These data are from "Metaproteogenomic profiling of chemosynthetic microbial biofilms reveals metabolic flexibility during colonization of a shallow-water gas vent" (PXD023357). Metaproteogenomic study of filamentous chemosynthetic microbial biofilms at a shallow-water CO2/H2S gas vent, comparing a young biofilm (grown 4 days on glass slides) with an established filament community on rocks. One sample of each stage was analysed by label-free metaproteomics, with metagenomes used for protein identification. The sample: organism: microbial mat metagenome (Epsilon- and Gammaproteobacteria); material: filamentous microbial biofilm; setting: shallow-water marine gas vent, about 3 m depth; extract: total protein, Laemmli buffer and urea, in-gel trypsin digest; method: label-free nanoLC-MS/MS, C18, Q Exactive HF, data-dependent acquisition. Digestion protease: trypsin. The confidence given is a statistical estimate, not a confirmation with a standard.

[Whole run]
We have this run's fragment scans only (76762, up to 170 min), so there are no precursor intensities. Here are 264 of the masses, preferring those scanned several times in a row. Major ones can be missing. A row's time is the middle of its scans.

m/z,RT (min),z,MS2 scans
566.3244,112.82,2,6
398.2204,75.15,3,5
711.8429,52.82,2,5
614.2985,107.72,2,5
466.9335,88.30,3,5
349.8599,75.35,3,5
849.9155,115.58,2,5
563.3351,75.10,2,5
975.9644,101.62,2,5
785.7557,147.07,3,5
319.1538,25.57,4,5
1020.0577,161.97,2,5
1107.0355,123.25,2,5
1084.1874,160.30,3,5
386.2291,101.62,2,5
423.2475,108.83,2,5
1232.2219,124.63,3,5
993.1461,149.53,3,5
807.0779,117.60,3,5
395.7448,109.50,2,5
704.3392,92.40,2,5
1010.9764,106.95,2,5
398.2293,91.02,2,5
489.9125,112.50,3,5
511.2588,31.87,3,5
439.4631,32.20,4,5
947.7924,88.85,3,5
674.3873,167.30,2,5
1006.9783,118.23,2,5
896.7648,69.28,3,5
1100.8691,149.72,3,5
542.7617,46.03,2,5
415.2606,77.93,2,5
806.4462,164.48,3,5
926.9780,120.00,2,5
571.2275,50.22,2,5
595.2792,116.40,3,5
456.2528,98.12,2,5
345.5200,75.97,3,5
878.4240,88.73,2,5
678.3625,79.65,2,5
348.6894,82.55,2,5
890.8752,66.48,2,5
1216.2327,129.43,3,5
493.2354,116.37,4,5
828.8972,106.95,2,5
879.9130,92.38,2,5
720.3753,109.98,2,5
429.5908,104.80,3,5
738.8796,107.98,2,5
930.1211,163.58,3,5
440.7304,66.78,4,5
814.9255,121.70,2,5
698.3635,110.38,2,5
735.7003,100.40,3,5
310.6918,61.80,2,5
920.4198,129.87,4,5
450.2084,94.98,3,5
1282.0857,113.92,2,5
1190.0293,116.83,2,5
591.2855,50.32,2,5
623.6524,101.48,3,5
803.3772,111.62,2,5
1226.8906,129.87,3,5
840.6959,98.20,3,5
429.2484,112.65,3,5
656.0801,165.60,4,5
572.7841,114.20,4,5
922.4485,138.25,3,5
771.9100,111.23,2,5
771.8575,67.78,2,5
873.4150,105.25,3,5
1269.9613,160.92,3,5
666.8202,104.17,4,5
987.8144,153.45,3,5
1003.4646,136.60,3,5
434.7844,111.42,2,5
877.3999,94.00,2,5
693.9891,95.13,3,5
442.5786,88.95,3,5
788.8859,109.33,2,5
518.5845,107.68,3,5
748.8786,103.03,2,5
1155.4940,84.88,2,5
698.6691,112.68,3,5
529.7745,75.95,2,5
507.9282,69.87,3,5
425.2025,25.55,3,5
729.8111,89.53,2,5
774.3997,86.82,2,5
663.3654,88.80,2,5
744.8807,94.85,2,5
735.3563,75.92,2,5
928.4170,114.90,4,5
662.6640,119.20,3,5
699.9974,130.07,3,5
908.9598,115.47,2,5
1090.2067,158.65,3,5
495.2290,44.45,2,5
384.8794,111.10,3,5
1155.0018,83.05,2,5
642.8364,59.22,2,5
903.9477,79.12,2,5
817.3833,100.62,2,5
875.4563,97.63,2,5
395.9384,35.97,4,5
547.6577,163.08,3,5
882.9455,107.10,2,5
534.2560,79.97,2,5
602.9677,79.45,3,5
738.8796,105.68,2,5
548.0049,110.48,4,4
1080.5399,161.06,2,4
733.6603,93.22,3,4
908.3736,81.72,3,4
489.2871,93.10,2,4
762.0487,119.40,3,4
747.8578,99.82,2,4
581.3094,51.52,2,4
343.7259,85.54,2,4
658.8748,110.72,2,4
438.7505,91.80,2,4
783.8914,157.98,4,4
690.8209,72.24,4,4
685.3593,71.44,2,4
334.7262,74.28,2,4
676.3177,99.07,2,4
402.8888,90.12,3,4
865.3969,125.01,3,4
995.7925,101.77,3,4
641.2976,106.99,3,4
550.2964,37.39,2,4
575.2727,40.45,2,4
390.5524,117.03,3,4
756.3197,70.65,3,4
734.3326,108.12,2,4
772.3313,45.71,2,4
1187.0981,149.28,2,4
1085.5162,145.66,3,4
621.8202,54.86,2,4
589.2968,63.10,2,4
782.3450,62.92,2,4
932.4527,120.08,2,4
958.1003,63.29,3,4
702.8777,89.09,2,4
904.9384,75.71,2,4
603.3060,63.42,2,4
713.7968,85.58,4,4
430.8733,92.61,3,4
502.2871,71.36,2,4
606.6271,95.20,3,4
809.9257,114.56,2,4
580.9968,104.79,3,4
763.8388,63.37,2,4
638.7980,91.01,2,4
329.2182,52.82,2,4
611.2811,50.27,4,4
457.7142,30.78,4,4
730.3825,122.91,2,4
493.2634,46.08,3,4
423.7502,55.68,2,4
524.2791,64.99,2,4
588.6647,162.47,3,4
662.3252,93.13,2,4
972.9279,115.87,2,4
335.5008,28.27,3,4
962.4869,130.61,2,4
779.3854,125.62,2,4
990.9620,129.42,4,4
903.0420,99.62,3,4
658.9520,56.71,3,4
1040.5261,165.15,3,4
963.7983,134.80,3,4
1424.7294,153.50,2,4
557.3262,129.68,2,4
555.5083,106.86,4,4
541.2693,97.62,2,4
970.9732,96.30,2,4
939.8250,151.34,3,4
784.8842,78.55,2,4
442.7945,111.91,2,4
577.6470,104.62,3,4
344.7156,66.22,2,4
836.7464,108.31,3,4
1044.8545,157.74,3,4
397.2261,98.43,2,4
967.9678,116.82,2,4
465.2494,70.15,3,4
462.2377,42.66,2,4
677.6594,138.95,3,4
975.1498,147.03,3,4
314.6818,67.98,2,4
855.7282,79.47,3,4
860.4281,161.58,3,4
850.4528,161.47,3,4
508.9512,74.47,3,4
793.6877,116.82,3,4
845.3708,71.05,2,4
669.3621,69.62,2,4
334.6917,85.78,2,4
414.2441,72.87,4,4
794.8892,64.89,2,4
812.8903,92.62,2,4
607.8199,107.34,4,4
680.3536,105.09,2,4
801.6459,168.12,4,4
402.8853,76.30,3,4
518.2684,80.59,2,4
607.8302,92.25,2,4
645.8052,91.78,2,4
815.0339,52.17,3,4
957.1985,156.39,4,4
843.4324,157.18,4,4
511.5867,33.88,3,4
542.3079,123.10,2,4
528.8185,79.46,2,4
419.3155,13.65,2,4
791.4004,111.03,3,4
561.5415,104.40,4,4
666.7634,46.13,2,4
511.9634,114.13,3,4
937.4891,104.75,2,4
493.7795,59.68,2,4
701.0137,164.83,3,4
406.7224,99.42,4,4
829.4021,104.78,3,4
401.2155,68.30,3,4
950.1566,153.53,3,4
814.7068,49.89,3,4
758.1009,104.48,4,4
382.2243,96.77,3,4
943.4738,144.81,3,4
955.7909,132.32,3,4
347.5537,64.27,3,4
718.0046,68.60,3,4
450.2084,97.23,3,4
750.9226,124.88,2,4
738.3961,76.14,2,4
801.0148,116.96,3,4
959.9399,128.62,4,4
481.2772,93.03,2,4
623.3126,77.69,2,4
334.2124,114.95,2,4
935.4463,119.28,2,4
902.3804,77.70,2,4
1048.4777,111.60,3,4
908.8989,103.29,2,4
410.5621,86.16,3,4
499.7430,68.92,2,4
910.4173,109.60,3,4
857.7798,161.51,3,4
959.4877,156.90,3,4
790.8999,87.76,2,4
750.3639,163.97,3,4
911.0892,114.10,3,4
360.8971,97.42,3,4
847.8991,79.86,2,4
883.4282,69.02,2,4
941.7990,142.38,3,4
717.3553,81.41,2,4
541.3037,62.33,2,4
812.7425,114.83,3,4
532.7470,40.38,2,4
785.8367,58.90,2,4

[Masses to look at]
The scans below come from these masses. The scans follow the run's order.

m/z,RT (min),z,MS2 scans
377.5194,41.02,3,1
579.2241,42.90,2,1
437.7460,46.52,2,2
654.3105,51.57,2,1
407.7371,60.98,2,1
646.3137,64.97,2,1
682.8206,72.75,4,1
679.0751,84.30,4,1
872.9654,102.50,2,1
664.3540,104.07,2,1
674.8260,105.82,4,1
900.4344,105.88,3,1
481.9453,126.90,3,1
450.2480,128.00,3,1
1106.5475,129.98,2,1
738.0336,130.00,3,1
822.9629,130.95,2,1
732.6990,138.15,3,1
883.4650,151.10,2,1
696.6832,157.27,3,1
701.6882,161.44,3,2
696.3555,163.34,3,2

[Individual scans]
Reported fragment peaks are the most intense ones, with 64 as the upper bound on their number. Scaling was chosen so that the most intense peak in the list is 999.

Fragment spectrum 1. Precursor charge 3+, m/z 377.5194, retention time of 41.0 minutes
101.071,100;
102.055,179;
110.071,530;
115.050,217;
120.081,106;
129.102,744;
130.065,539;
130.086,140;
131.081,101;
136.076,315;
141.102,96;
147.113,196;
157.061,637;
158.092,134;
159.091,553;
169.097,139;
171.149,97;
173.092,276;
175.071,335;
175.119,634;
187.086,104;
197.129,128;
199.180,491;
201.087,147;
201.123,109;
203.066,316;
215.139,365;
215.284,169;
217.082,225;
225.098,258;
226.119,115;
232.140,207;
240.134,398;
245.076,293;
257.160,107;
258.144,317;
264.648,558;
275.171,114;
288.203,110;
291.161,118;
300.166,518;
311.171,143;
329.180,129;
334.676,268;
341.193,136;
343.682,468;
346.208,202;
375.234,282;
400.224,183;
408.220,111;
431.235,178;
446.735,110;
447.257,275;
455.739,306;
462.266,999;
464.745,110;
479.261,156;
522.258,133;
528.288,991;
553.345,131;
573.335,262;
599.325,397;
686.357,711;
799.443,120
Proposed sequence: SDELSHSSLR, very strong
Labelled peaks:
102.06,immonium E
110.07,immonium H
158.09,y1-NH3
175.07,a2
175.12,y1
203.07,b2
288.20,y2
291.16,y5-H2O^2
300.17,y5^2
334.68,y6-H2O^2
343.68,y6^2
375.23,y3
400.22,y7^2
455.74,y8-H2O^2
462.27,y4
464.75,y8^2
522.26,y9^2
599.33,y5
686.36,y6
799.44,y7

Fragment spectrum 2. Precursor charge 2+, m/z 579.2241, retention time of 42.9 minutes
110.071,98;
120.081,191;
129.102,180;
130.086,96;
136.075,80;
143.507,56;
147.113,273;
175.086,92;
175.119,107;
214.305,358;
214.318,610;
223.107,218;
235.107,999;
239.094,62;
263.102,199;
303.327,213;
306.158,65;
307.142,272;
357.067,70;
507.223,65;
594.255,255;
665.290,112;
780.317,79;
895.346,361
Proposed sequence: DFDDASAEC[Carbamidomethyl]K, very strong
Labelled peaks:
120.08,immonium F
129.10,y1-H2O
130.09,y1-NH3
147.11,y1
235.11,a2
263.10,b2
307.14,y2
507.22,y4
594.26,y5
665.29,y6
780.32,y7
895.35,y8

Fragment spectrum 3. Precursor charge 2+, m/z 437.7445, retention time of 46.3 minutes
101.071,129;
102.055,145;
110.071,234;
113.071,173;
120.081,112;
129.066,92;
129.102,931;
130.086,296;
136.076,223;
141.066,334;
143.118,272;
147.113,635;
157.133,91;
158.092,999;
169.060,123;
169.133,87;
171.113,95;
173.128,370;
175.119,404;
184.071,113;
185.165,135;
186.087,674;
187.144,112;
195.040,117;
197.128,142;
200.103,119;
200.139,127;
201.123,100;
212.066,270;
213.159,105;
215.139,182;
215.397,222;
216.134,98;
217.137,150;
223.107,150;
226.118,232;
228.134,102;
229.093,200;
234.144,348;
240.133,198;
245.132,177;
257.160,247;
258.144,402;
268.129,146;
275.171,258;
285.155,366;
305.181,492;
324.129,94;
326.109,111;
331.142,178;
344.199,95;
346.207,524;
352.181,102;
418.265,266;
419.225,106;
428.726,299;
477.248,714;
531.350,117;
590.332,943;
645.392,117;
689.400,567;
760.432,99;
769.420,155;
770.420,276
Proposed sequence: NAVIMAQK, very strong
Labelled peaks:
101.07,immonium Q
129.10,y1-H2O
130.09,y1-NH3
143.12,internal AV-CO
147.11,y1
158.09,a2
169.06,b2-NH3
171.11,internal AV
185.17,internal VI-CO
186.09,b2
200.10,internal AQ
213.16,internal VI
217.14,internal IM-CO
245.13,internal IM
257.16,a3
258.14,y2-NH3
268.13,b3-NH3
275.17,y2
285.16,b3
331.14,internal MAQ
344.20,internal VIM
346.21,y3
477.25,y4
590.33,y5
689.40,y6
760.43,y7

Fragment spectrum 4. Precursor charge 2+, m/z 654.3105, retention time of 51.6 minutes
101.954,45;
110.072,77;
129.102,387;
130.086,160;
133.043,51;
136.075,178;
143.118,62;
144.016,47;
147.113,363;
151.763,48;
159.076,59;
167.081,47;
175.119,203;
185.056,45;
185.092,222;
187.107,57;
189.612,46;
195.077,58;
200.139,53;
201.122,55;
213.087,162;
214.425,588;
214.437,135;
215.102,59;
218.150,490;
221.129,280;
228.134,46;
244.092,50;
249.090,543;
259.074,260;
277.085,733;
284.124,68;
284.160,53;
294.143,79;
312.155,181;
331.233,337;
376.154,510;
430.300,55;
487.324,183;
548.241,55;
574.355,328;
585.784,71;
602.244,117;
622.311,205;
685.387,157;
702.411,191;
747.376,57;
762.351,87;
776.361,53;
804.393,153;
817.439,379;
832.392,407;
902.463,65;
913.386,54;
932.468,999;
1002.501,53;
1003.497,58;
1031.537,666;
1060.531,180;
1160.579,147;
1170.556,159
Proposed sequence: M[Oxidation]EVDDQSGVLAK, very strong
Labelled peaks:
129.10,y1-H2O
130.09,y1-NH3
147.11,y1
187.11,internal VD-CO
200.14,y2-H2O
201.12,y2-NH3
213.09,b2-CH4SO
215.10,internal VD
218.15,y2
244.09,internal DQ
249.09,a2
259.07,b2-H2O
277.09,b2
312.16,b3-CH4SO
331.23,y3
376.15,b3
430.30,y4
487.32,y5
574.36,y6
622.31,precursor-CH4SO^2
685.39,y7-NH3
702.41,y7
817.44,y8
913.39,b9-CH4SO
932.47,y9
1031.54,y10
1160.58,y11

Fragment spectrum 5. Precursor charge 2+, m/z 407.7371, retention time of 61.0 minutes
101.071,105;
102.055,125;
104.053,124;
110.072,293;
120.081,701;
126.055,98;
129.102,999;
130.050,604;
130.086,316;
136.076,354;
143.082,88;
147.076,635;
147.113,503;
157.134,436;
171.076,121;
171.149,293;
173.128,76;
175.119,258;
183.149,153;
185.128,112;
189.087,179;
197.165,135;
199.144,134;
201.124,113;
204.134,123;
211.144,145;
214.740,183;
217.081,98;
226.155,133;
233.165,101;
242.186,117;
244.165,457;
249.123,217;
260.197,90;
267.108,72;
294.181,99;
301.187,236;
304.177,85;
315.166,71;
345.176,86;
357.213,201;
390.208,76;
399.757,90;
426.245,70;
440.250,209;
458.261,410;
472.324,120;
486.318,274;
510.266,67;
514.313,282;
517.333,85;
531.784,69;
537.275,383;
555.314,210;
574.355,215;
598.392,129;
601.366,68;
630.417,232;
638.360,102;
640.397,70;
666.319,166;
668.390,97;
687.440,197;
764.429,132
Proposed sequence: SEKLPLQ, weak; SEKLPIQ, weak
I/L variants: identical fragment masses.
Labelled peaks (first sequence):
101.07,immonium Q
102.06,immonium E
130.05,y1-NH3
147.08,y1
189.09,a2
217.08,b2
345.18,b3
357.21,y3
440.25,b4-H2O
458.26,b4
555.31,b5
598.39,y5

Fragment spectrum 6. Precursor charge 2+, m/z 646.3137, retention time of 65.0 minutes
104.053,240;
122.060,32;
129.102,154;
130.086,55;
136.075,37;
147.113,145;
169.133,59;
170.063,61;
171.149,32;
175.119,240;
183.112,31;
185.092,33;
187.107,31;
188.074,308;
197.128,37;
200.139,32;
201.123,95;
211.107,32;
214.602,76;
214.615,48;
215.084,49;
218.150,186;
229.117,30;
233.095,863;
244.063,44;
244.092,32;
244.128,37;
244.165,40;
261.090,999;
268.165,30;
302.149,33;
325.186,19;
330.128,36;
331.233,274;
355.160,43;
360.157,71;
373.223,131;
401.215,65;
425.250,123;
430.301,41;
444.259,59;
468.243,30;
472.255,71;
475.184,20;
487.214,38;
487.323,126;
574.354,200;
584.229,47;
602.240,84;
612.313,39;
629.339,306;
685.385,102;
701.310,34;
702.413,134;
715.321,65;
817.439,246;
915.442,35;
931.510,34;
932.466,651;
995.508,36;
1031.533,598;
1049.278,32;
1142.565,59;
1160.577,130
Compared with scan 4, this peptide measures about 15.99 Da lighter. Shared peaks include that scan's y4, y5, y6, y7, y8, y9, y10 and y11. Moved by the same mass: that scan's b2 to 261.09, b3 to 360.16.
Proposed sequence: MEVDDQSGVLAK, very strong
Labelled peaks:
104.05,immonium M
129.10,y1-H2O
130.09,y1-NH3
147.11,y1
200.14,y2-H2O
201.12,y2-NH3
211.11,internal EV-H2O
218.15,y2
229.12,internal EV
233.10,a2
244.09,internal DQ
244.13,internal SGV
261.09,b2
330.13,internal VDD
331.23,y3
360.16,b3
430.30,y4
475.18,b4
487.32,y5
574.35,y6
685.39,y7-NH3
702.41,y7
817.44,y8
915.44,y9-NH3
932.47,y9
1031.53,y10
1142.57,y11-H2O
1160.58,y11

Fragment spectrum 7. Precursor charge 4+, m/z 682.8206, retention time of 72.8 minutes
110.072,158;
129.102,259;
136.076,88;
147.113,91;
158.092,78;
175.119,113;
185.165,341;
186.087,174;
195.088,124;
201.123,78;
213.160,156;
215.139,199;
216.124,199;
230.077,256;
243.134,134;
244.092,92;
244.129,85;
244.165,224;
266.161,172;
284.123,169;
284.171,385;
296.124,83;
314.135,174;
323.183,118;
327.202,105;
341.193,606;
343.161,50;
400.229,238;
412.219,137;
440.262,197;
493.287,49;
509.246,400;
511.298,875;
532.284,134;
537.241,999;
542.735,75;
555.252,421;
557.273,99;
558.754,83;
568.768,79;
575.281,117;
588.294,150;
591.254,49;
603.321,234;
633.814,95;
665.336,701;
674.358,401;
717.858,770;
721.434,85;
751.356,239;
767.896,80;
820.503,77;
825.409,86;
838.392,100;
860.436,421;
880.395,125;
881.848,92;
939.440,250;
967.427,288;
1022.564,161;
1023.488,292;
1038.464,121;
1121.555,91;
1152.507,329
Proposed sequence: IEKDTMGEM[Dioxidation]QVPADKYWAAQTQR, very weak; IEKDTM[Dioxidation]GEMQVPADKYWAAQTQR, very weak
Too few site-determining ions to place the modification firmly.
Labelled peaks (first sequence):
136.08,immonium Y
158.09,y1-NH3
175.12,y1
215.14,a2
243.13,b2
284.12,internal PAD
412.22,internal PADK
532.28,y4
575.28,internal PADKY
603.32,y5
633.81,y10^2
674.36,y6
717.86,y12^2
860.44,y7

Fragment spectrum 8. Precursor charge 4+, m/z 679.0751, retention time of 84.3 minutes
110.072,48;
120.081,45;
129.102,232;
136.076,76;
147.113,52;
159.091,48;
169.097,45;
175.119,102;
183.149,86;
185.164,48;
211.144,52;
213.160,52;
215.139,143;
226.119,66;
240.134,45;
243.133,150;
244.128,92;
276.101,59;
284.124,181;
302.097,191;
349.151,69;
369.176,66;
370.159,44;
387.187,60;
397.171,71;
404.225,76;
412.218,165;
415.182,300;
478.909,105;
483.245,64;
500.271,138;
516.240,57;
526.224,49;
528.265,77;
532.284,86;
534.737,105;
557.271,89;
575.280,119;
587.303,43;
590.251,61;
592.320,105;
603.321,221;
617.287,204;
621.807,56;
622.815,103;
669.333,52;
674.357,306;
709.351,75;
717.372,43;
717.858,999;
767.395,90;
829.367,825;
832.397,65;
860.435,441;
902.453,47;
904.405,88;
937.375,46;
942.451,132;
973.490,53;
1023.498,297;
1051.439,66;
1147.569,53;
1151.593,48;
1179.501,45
Proposed sequence: IEKDTMGEM[Oxidation]QVPADKYWAAQTQR isolated at M+1, strong; IEKDTM[Oxidation]GEMQVPADKYWAAQTQR isolated at M+1, very weak
Too few site-determining ions to place the modification firmly.
Labelled peaks (first sequence):
136.08,immonium Y
159.09,immonium W
169.10,internal PA
175.12,y1
215.14,a2
243.13,b2
244.13,internal KD
276.10,internal M[Oxidation]Q
284.12,internal PAD
404.23,y3
412.22,internal PADK
478.91,y12^3
526.22,b9^2
532.28,y4
575.28,internal PADKY
587.30,b5
590.25,b10^2
603.32,y5
669.33,y11^2
674.36,y6
709.35,y12-NH3^2
717.86,y12^2
767.40,y13^2
860.44,y7
904.41,b8
1023.50,y8
1051.44,b9
1151.59,y9
1179.50,b10

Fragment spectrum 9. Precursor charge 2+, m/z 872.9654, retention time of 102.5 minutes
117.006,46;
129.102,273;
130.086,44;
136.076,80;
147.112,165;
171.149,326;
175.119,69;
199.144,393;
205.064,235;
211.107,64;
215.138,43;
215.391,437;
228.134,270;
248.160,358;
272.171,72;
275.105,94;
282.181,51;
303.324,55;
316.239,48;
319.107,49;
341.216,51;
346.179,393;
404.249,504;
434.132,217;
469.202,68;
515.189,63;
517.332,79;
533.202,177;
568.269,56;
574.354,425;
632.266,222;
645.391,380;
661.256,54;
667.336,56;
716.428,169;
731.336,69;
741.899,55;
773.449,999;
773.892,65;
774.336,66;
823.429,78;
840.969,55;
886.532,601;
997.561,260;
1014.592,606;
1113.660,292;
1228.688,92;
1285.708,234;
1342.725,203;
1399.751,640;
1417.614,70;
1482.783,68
Proposed sequence: VVM[Oxidation]GGGDVQLGAAGLGVTK, very strong
Labelled peaks:
129.10,y1-H2O
130.09,y1-NH3
147.11,y1
171.15,a2
199.14,b2
205.06,internal M[Oxidation]G
228.13,internal VQ
248.16,y2
282.18,b3-CH4SO
319.11,internal M[Oxidation]GGG
341.22,internal VQL
346.18,b3
404.25,y4
517.33,y5
568.27,b7-CH4SO
574.35,y6
632.27,b7
645.39,y7
667.34,b8-CH4SO
716.43,y8
731.34,b8
741.90,y17-CH4SO^2
773.45,y9
773.89,y17^2
823.43,y18^2
840.97,precursor-CH4SO^2
886.53,y10
997.56,y11-NH3
1014.59,y11
1113.66,y12
1228.69,y13
1285.71,y14
1342.73,y15
1399.75,y16
1482.78,y17-CH4SO

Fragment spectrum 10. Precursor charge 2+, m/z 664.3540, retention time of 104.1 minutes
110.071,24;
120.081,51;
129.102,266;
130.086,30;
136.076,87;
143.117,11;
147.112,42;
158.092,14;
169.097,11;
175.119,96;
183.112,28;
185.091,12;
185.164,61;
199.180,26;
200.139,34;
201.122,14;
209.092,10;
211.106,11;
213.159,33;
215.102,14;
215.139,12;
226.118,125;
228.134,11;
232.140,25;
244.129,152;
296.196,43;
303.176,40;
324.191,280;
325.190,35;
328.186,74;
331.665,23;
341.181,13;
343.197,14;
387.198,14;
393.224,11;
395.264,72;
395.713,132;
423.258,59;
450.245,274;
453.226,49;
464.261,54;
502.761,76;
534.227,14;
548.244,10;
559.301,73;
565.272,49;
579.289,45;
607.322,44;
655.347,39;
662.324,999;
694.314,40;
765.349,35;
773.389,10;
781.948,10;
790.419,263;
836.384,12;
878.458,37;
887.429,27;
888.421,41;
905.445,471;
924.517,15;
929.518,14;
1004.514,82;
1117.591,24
Proposed sequence: [Gln->pyro-Glu]-QVLVDKPDFAGR, very strong
Labelled peaks:
120.08,immonium F
158.09,y1-NH3
175.12,y1
183.11,a2
185.16,internal VL-CO
211.11,b2
213.16,internal VL
215.10,internal VD
232.14,y2
244.13,internal DK
296.20,a3
303.18,y3
324.19,b3
328.19,internal LVD
331.67,y6^2
341.18,internal DKP
343.20,internal VDK
387.20,y7-NH3^2
395.26,a4
395.71,y7^2
423.26,b4
450.25,y4
453.23,y8^2
502.76,y9^2
548.24,y5-NH3
559.30,y10^2
565.27,y5
655.35,precursor-H2O^2
662.32,y6
773.39,y7-NH3
790.42,y7
878.46,b8
887.43,y8-H2O
888.42,y8-NH3
905.45,y8
1004.51,y9
1117.59,y10

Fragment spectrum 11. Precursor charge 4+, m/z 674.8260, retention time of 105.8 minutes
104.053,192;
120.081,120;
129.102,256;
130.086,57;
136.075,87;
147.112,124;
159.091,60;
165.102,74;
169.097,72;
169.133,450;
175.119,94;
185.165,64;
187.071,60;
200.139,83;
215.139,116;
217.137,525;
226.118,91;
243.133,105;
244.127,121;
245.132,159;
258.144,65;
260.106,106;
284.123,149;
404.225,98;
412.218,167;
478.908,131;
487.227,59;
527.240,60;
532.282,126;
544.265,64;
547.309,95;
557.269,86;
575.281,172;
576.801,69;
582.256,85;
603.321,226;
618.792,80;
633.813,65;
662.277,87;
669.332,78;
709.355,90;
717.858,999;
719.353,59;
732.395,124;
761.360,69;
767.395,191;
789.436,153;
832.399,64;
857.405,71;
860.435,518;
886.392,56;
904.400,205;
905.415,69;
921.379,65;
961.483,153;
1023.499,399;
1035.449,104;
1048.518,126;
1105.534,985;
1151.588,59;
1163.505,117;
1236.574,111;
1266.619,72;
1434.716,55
Proposed sequence: IEKDTMGEMQVPADKYWAAQTQR, very strong
Labelled peaks:
104.05,immonium M
136.08,immonium Y
159.09,immonium W
169.10,internal PA
175.12,y1
187.07,internal GE
215.14,a2
243.13,b2
244.13,internal KD
258.14,internal EK
260.11,internal MQ
284.12,internal PAD
404.23,y3
412.22,internal PADK
478.91,y12^3
532.28,y4
575.28,internal PADKY
582.26,b10^2
603.32,y5
633.81,y10^2
669.33,y11^2
717.86,y12^2
761.36,internal PADKYW
767.40,y13^2
860.44,y7
886.39,b8-H2O
904.40,b8
1023.50,y8
1035.45,b9
1151.59,y9
1163.51,b10
1266.62,y10
1434.72,y12

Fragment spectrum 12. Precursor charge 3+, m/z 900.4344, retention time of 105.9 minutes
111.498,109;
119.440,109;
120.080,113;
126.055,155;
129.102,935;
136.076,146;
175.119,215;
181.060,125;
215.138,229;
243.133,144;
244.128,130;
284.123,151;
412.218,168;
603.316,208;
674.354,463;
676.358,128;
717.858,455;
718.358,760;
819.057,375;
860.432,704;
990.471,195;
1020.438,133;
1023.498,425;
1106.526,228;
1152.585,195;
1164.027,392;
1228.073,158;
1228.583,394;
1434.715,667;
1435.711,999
Proposed sequence: IEKDTMGEMQ[Deamidated]VPADKYWAAQTQR isolated at M+2, weak; IEKDTMGEMQVPADKYWAAQTQR isolated at M+3, very weak
Deamidation and a 13C precursor both add about 1 Da.
Labelled peaks (first sequence):
136.08,immonium Y
175.12,y1
215.14,a2
243.13,b2
244.13,internal KD
284.12,internal PAD
412.22,internal PADK
603.32,y5
674.35,y6
717.86,y12^2
718.36,y12^2 isotope
860.43,y7
990.47,y17^2
1023.50,y8
1106.53,y19^2
1164.03,y20^2
1228.07,y21^2
1228.58,y21^2 isotope
1434.72,y12
1435.71,y12 isotope

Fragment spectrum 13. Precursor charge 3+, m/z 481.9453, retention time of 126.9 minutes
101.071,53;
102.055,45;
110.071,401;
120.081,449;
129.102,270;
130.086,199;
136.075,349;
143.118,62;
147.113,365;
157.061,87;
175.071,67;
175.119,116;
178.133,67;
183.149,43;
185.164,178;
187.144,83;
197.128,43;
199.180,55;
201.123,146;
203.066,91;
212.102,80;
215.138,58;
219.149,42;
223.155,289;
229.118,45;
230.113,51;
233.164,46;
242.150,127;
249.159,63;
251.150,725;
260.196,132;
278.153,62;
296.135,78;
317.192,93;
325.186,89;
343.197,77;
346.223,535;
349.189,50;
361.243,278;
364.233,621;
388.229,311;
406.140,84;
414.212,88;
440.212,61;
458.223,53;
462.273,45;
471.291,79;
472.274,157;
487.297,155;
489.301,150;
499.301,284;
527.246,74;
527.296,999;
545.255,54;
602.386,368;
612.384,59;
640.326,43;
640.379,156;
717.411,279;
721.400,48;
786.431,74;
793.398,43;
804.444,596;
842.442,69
Proposed sequence: HLLYISDLQTLK, very strong
Labelled peaks:
101.07,immonium Q
110.07,immonium H
129.10,y1-H2O
130.09,y1-NH3
136.08,immonium Y
147.11,y1
175.07,internal SD-CO
187.14,internal TL-CO
197.13,internal TL-H2O
201.12,internal IS
203.07,internal SD
212.10,internal QT-H2O
215.14,internal TL
223.16,a2
229.12,internal DL
230.11,internal QT
242.15,internal LQ
251.15,b2
260.20,y2
325.19,internal LQT-H2O
343.20,internal LQT
346.22,b3-H2O
361.24,y3
364.23,b3
458.22,internal DLQT
471.29,y4-H2O
472.27,y4-NH3
489.30,y4
499.30,a4
527.30,b4
602.39,y5
612.38,a5
640.38,b5
717.41,y6
786.43,y7-H2O
804.44,y7
842.44,b7

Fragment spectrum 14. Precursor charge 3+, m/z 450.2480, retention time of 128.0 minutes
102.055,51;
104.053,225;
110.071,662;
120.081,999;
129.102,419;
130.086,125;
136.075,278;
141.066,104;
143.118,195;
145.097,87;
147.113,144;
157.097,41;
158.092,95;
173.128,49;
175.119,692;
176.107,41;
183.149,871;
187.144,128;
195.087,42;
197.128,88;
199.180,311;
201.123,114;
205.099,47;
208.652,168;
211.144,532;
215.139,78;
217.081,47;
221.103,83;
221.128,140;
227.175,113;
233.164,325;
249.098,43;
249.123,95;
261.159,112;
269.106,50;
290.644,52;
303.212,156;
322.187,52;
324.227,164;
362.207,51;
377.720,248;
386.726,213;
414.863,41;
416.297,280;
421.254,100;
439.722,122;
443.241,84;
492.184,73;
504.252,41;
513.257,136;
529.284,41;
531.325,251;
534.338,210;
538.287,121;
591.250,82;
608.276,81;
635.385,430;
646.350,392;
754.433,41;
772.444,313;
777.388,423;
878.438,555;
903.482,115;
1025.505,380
Proposed sequence: PLIFTMDDLKR, very strong
Labelled peaks:
104.05,immonium M
120.08,immonium F
158.09,y1-NH3
175.12,y1
183.15,a2
199.18,internal LI-CO
208.65,y3^2
211.14,b2
221.13,internal FT-CO
227.18,internal LI
233.16,internal IF-CO
249.12,internal FT
261.16,internal IF
303.21,y2
324.23,b3
362.21,internal IFT
416.30,y3
439.72,y7^2
504.25,y8-H2O^2
513.26,y8^2
531.33,y4
646.35,y5
777.39,y6
878.44,y7
1025.51,y8

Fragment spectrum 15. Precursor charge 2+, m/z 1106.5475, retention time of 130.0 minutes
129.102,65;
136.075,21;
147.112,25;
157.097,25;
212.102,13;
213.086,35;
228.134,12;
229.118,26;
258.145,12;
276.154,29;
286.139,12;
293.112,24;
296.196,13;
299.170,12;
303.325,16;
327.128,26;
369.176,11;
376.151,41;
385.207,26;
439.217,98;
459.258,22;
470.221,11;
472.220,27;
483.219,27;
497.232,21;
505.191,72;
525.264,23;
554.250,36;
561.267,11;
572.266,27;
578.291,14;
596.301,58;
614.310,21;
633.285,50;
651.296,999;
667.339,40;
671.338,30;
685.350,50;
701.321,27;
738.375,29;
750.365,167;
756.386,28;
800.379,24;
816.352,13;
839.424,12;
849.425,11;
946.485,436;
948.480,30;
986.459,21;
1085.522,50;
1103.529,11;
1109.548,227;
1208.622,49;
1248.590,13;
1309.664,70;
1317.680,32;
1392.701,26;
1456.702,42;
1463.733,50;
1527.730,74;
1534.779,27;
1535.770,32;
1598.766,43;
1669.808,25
Proposed sequence: GVLN[Deamidated]GTAAAM[Oxidation]TVYPVVPDYEK, very strong
Labelled peaks:
129.10,a2
136.08,immonium Y
147.11,y1
157.10,b2
213.09,internal PD
229.12,internal LN[Deamidated]
258.15,y2-H2O
276.15,y2
286.14,internal LN[Deamidated]G
293.11,internal YE
296.20,internal PVV
376.15,internal PDY
385.21,b4
439.22,y3
459.26,internal VYPV
505.19,internal PDYE
525.26,b6-H2O
596.30,b7-H2O
614.31,b7
633.29,y5-H2O
651.30,y5
667.34,b8-H2O
671.34,internal PVVPDY
685.35,b8
738.38,b9-H2O
750.37,y6
756.39,b9
839.42,b10-CH4SO
849.43,y7
946.49,y8
986.46,b11-H2O
1085.52,b12-H2O
1103.53,b12
1109.55,y9
1208.62,y10
1248.59,b13-H2O
1309.66,y11
1392.70,y12-CH4SO
1456.70,y12
1463.73,y13-CH4SO
1527.73,y13
1534.78,y14-CH4SO
1535.77,y14-CH4SO isotope
1598.77,y14
1669.81,y15

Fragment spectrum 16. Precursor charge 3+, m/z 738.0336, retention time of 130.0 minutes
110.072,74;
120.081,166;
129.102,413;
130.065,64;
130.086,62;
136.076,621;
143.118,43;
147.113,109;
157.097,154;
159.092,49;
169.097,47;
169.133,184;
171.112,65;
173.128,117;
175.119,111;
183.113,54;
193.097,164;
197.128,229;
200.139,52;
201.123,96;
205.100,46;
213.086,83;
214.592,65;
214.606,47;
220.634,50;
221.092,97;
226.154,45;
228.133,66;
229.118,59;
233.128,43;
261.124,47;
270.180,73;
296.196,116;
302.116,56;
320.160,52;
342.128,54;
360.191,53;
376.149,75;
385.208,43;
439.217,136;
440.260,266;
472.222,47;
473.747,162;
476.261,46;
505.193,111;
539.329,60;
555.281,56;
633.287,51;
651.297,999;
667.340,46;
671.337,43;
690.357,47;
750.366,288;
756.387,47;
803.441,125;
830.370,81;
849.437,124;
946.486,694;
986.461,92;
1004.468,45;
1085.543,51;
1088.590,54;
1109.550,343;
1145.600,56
The same neutral mass as scan 15, in a different charge state and at about the same time. Recurring here: scan 15's b9, y1, y3, y5, y6, y7, y8 and y9.
Proposed sequence: GVLN[Deamidated]GTAAAM[Oxidation]TVYPVVPDYEK, very strong
Labelled peaks:
129.10,a2
130.09,y1-NH3
136.08,immonium Y
147.11,y1
157.10,b2
169.13,internal PV-CO
173.13,internal TV-CO
183.11,internal TV-H2O
197.13,internal PV
201.12,internal TV
213.09,internal PD
229.12,internal LN[Deamidated]
233.13,internal YP-CO
261.12,internal YP
270.18,b3
296.20,internal PVV
360.19,internal VYP
376.15,internal PDY
385.21,b4
439.22,y3
473.75,y8^2
505.19,internal PDYE
555.28,y9^2
633.29,y5-H2O
651.30,y5
667.34,b8-H2O
671.34,internal PVVPDY
750.37,y6
756.39,b9
849.44,y7
946.49,y8
986.46,b11-H2O
1004.47,b11
1109.55,y9

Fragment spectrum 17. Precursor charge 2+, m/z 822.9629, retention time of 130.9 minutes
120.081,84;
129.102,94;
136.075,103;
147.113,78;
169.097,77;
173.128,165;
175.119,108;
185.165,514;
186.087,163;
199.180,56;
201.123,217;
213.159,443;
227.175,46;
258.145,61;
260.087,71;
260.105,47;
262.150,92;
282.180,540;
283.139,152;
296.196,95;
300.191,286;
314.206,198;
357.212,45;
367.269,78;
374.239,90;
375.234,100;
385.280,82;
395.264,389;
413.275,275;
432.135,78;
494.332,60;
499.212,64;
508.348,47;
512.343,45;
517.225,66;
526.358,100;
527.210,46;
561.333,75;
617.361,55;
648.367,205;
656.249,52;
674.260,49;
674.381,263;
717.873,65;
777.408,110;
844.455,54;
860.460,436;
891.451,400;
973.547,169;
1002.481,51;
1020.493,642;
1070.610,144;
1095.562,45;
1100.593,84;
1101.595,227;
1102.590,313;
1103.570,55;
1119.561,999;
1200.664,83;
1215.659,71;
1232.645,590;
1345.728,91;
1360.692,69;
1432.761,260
Proposed sequence: VISIIVENESSVLSR, very strong
Labelled peaks:
173.13,internal IS-CO
175.12,y1
185.17,a2
199.18,internal II-CO
201.12,internal IS
213.16,b2
227.18,internal II
262.15,y2
282.18,b3-H2O
296.20,internal ISI-H2O
300.19,b3
314.21,internal ISI
375.23,y3
385.28,a4
395.26,b4-H2O
413.28,b4
508.35,b5-H2O
526.36,b5
561.33,y5
648.37,y6
777.41,y7
891.45,y8
1002.48,y9-H2O
1020.49,y9
1119.56,y10
1232.65,y11
1345.73,y12
1432.76,y13

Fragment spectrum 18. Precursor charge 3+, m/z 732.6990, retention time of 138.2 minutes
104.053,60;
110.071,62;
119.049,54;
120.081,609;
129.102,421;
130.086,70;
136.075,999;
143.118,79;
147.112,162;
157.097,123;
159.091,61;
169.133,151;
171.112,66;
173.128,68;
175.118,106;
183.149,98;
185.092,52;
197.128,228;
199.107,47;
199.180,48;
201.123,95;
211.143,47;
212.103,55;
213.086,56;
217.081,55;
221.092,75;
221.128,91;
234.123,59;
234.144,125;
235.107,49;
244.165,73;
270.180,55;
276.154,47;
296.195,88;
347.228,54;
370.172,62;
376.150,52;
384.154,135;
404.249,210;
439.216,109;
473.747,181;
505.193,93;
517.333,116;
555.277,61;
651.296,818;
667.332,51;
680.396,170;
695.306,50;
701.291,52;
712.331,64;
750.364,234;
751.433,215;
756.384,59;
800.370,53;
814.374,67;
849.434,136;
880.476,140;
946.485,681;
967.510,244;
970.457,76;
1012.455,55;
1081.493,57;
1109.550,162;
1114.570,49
Relative to scan 16, the neutral mass is about 16.00 Da lighter. Recurring here: that scan's y3, y5, y6, y7, y8, y8^2, y9 and y9^2.
Proposed sequence: GVLN[Deamidated]GTAAAMTVYPVVPDYEK, strong
Labelled peaks:
104.05,immonium M
129.10,a2
130.09,y1-NH3
136.08,immonium Y
147.11,y1
157.10,b2
169.13,internal PV-CO
173.13,internal TV-CO
185.09,internal PD-CO
197.13,internal PV
201.12,internal TV
213.09,internal PD
270.18,b3
276.15,y2
296.20,internal PVV
376.15,internal PDY
439.22,y3
473.75,y8^2
505.19,internal PDYE
555.28,y9^2
651.30,y5
750.36,y6
756.38,b9
849.43,y7
946.49,y8
970.46,b11-H2O
1109.55,y9

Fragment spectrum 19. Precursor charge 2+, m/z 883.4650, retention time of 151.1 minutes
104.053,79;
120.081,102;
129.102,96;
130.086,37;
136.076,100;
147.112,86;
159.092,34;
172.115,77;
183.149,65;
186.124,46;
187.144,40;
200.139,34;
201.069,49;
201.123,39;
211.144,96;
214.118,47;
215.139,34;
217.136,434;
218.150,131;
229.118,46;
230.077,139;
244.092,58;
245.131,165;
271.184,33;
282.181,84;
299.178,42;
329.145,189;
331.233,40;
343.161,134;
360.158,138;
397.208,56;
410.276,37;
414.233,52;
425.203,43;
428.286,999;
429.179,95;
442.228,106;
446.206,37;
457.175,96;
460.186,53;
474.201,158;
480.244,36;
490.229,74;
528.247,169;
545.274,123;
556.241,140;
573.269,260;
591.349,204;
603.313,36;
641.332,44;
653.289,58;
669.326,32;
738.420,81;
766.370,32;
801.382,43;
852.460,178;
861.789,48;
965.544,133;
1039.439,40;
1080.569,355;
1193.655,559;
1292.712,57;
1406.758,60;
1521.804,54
Proposed sequence: MLDNVIDLNFYPLAK, very strong
Labelled peaks:
104.05,immonium M
120.08,immonium F
129.10,y1-H2O
130.09,y1-NH3
136.08,immonium Y
147.11,y1
183.15,internal PL-CO
186.12,internal NV-CO
200.14,y2-H2O
201.12,y2-NH3
211.14,internal PL
214.12,internal NV
217.14,a2
218.15,y2
229.12,internal LD
230.08,internal DN
245.13,b2
282.18,internal PLA
329.15,internal DNV
331.23,y3
343.16,internal LDN
360.16,b3
410.28,y4-H2O
428.29,y4
442.23,internal LDNV
446.21,a4
457.18,b4-NH3
474.20,b4
490.23,internal DLNF
545.27,a5
556.24,b5-NH3
573.27,b5
591.35,y5
669.33,b6-NH3
738.42,y6
801.38,b7
852.46,y7
965.54,y8
1080.57,y9
1193.66,y10
1292.71,y11
1406.76,y12
1521.80,y13

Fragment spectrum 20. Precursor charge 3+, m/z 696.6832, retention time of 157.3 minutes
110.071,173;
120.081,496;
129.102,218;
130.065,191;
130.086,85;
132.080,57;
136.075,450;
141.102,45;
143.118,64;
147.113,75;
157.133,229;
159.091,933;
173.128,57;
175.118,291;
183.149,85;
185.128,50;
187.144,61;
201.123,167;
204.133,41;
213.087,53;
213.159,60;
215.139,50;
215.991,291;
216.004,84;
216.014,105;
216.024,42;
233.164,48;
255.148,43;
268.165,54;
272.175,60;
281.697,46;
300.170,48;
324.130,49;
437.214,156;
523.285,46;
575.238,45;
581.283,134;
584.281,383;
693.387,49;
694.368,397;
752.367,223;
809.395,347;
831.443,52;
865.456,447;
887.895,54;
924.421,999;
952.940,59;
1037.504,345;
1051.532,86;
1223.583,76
Proposed sequence: AHDLFPALWLN[Deamidated]DLFMQR, very strong
Labelled peaks:
110.07,immonium H
120.08,immonium F
157.13,internal AL-CO
159.09,immonium W
175.12,y1
185.13,internal AL
272.18,internal LW-CO
300.17,internal LW
324.13,b3
437.21,b4
581.28,y4
584.28,b5
694.37,y5
752.37,b7
809.40,y6
865.46,b8
924.42,y7
1037.50,y8
1051.53,b9
1223.58,y9

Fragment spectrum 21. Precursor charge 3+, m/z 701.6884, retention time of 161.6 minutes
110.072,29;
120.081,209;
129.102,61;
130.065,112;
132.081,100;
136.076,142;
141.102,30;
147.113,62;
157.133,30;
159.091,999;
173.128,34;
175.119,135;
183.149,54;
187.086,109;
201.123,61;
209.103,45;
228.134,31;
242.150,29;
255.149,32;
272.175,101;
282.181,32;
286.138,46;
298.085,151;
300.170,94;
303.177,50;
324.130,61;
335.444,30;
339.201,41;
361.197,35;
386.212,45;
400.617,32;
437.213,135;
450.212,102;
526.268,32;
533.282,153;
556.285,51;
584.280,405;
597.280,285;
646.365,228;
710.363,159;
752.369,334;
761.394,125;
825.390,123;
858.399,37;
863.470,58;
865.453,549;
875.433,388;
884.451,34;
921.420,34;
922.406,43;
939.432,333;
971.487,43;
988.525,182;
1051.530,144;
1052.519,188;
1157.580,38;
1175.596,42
Against scan 20, this peptide measures about 15.02 Da heavier. Recurring here: that scan's b3, b4, b5, b7, b8, b9 and y1. Moved by the same mass: that scan's y7 to 939.43, y8 to 1052.52.
Proposed sequence: AHDLFPALWLNDLFM[Oxidation]QR, very strong
Labelled peaks:
110.07,immonium H
120.08,immonium F
159.09,immonium W
175.12,y1
209.10,b2
228.13,internal LN
272.18,internal LW-CO
282.18,internal PAL
300.17,internal LW
303.18,y2
324.13,b3
386.21,y3-CH4SO
437.21,b4
450.21,y3
526.27,b9^2
533.28,y4-CH4SO
556.29,a5
584.28,b5
597.28,y4
646.37,y5-CH4SO
710.36,y5
752.37,b7
761.39,y6-CH4SO
825.39,y6
865.45,b8
875.43,y7-CH4SO
921.42,y7-H2O
922.41,y7-NH3
939.43,y7
988.53,y8-CH4SO
1051.53,b9
1052.52,y8

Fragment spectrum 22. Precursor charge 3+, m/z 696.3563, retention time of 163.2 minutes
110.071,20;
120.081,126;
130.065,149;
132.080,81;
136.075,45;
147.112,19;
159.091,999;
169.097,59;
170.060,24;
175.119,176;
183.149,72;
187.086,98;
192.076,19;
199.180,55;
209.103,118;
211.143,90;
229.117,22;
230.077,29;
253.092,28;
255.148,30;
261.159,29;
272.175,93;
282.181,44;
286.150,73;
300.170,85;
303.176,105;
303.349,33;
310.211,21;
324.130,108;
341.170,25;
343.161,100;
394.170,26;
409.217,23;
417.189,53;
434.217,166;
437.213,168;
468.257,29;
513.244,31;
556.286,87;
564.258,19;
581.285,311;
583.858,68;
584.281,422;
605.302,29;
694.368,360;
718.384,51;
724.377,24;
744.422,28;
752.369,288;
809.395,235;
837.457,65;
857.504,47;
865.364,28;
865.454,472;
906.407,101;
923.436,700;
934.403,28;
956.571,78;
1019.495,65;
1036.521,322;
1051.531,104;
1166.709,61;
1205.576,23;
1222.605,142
Compared with scan 20, the neutral mass is about 0.98 Da lighter. Recurring here: scan 20's b5, b7, b8, b9, y1, y4, y5 and y6. Shifted by that mass: scan 20's y7 to 923.44, y8 to 1036.52, y9 to 1222.61.
Proposed sequence: AHDLFPALWLNDLFMQR, very strong
Labelled peaks:
110.07,immonium H
120.08,immonium F
159.09,immonium W
169.10,internal PA
175.12,y1
209.10,b2
229.12,internal DL
230.08,internal ND
253.09,internal HD
261.16,internal LF
272.18,internal LW-CO
282.18,internal PAL
286.15,y2-NH3
300.17,internal LW
303.18,y2
324.13,b3
341.17,b6^2
343.16,internal LND
409.22,a4
417.19,y3-NH3
434.22,y3
437.21,b4
468.26,internal PALW
513.24,internal HDLF
556.29,a5
564.26,y4-NH3
581.29,y4
584.28,b5
694.37,y5
724.38,a7
752.37,b7
809.40,y6
837.46,a8
865.45,b8
906.41,y7-NH3
923.44,y7
1019.50,y8-NH3
1036.52,y8
1051.53,b9
1205.58,y9-NH3
1222.61,y9

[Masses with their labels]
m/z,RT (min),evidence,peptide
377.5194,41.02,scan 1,SDELSHSSLR
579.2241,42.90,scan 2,DFDDASAEC[Carbamidomethyl]K
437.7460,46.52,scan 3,NAVIMAQK
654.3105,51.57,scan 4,M[Oxidation]EVDDQSGVLAK
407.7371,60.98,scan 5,SEKLPLQ (I or L uncertain)
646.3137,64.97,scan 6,MEVDDQSGVLAK
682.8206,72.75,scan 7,IEKDTMGEM[Dioxidation]QVPADKYWAAQTQR (only a guess)
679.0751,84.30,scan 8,IEKDTMGEM[Oxidation]QVPADKYWAAQTQR isolated at M+1 (site uncertain)
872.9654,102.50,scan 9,VVM[Oxidation]GGGDVQLGAAGLGVTK
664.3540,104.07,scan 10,[Gln->pyro-Glu]-QVLVDKPDFAGR
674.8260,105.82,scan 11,IEKDTMGEMQVPADKYWAAQTQR
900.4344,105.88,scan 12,IEKDTMGEMQ[Deamidated]VPADKYWAAQTQR isolated at M+2 (uncertain)
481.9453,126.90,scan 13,HLLYISDLQTLK
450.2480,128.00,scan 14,PLIFTMDDLKR
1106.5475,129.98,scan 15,GVLN[Deamidated]GTAAAM[Oxidation]TVYPVVPDYEK
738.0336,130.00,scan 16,GVLN[Deamidated]GTAAAM[Oxidation]TVYPVVPDYEK
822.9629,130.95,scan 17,VISIIVENESSVLSR
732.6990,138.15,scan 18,GVLN[Deamidated]GTAAAMTVYPVVPDYEK
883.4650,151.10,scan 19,MLDNVIDLNFYPLAK
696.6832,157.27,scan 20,AHDLFPALWLN[Deamidated]DLFMQR
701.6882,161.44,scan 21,AHDLFPALWLNDLFM[Oxidation]QR
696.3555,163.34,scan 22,AHDLFPALWLNDLFMQR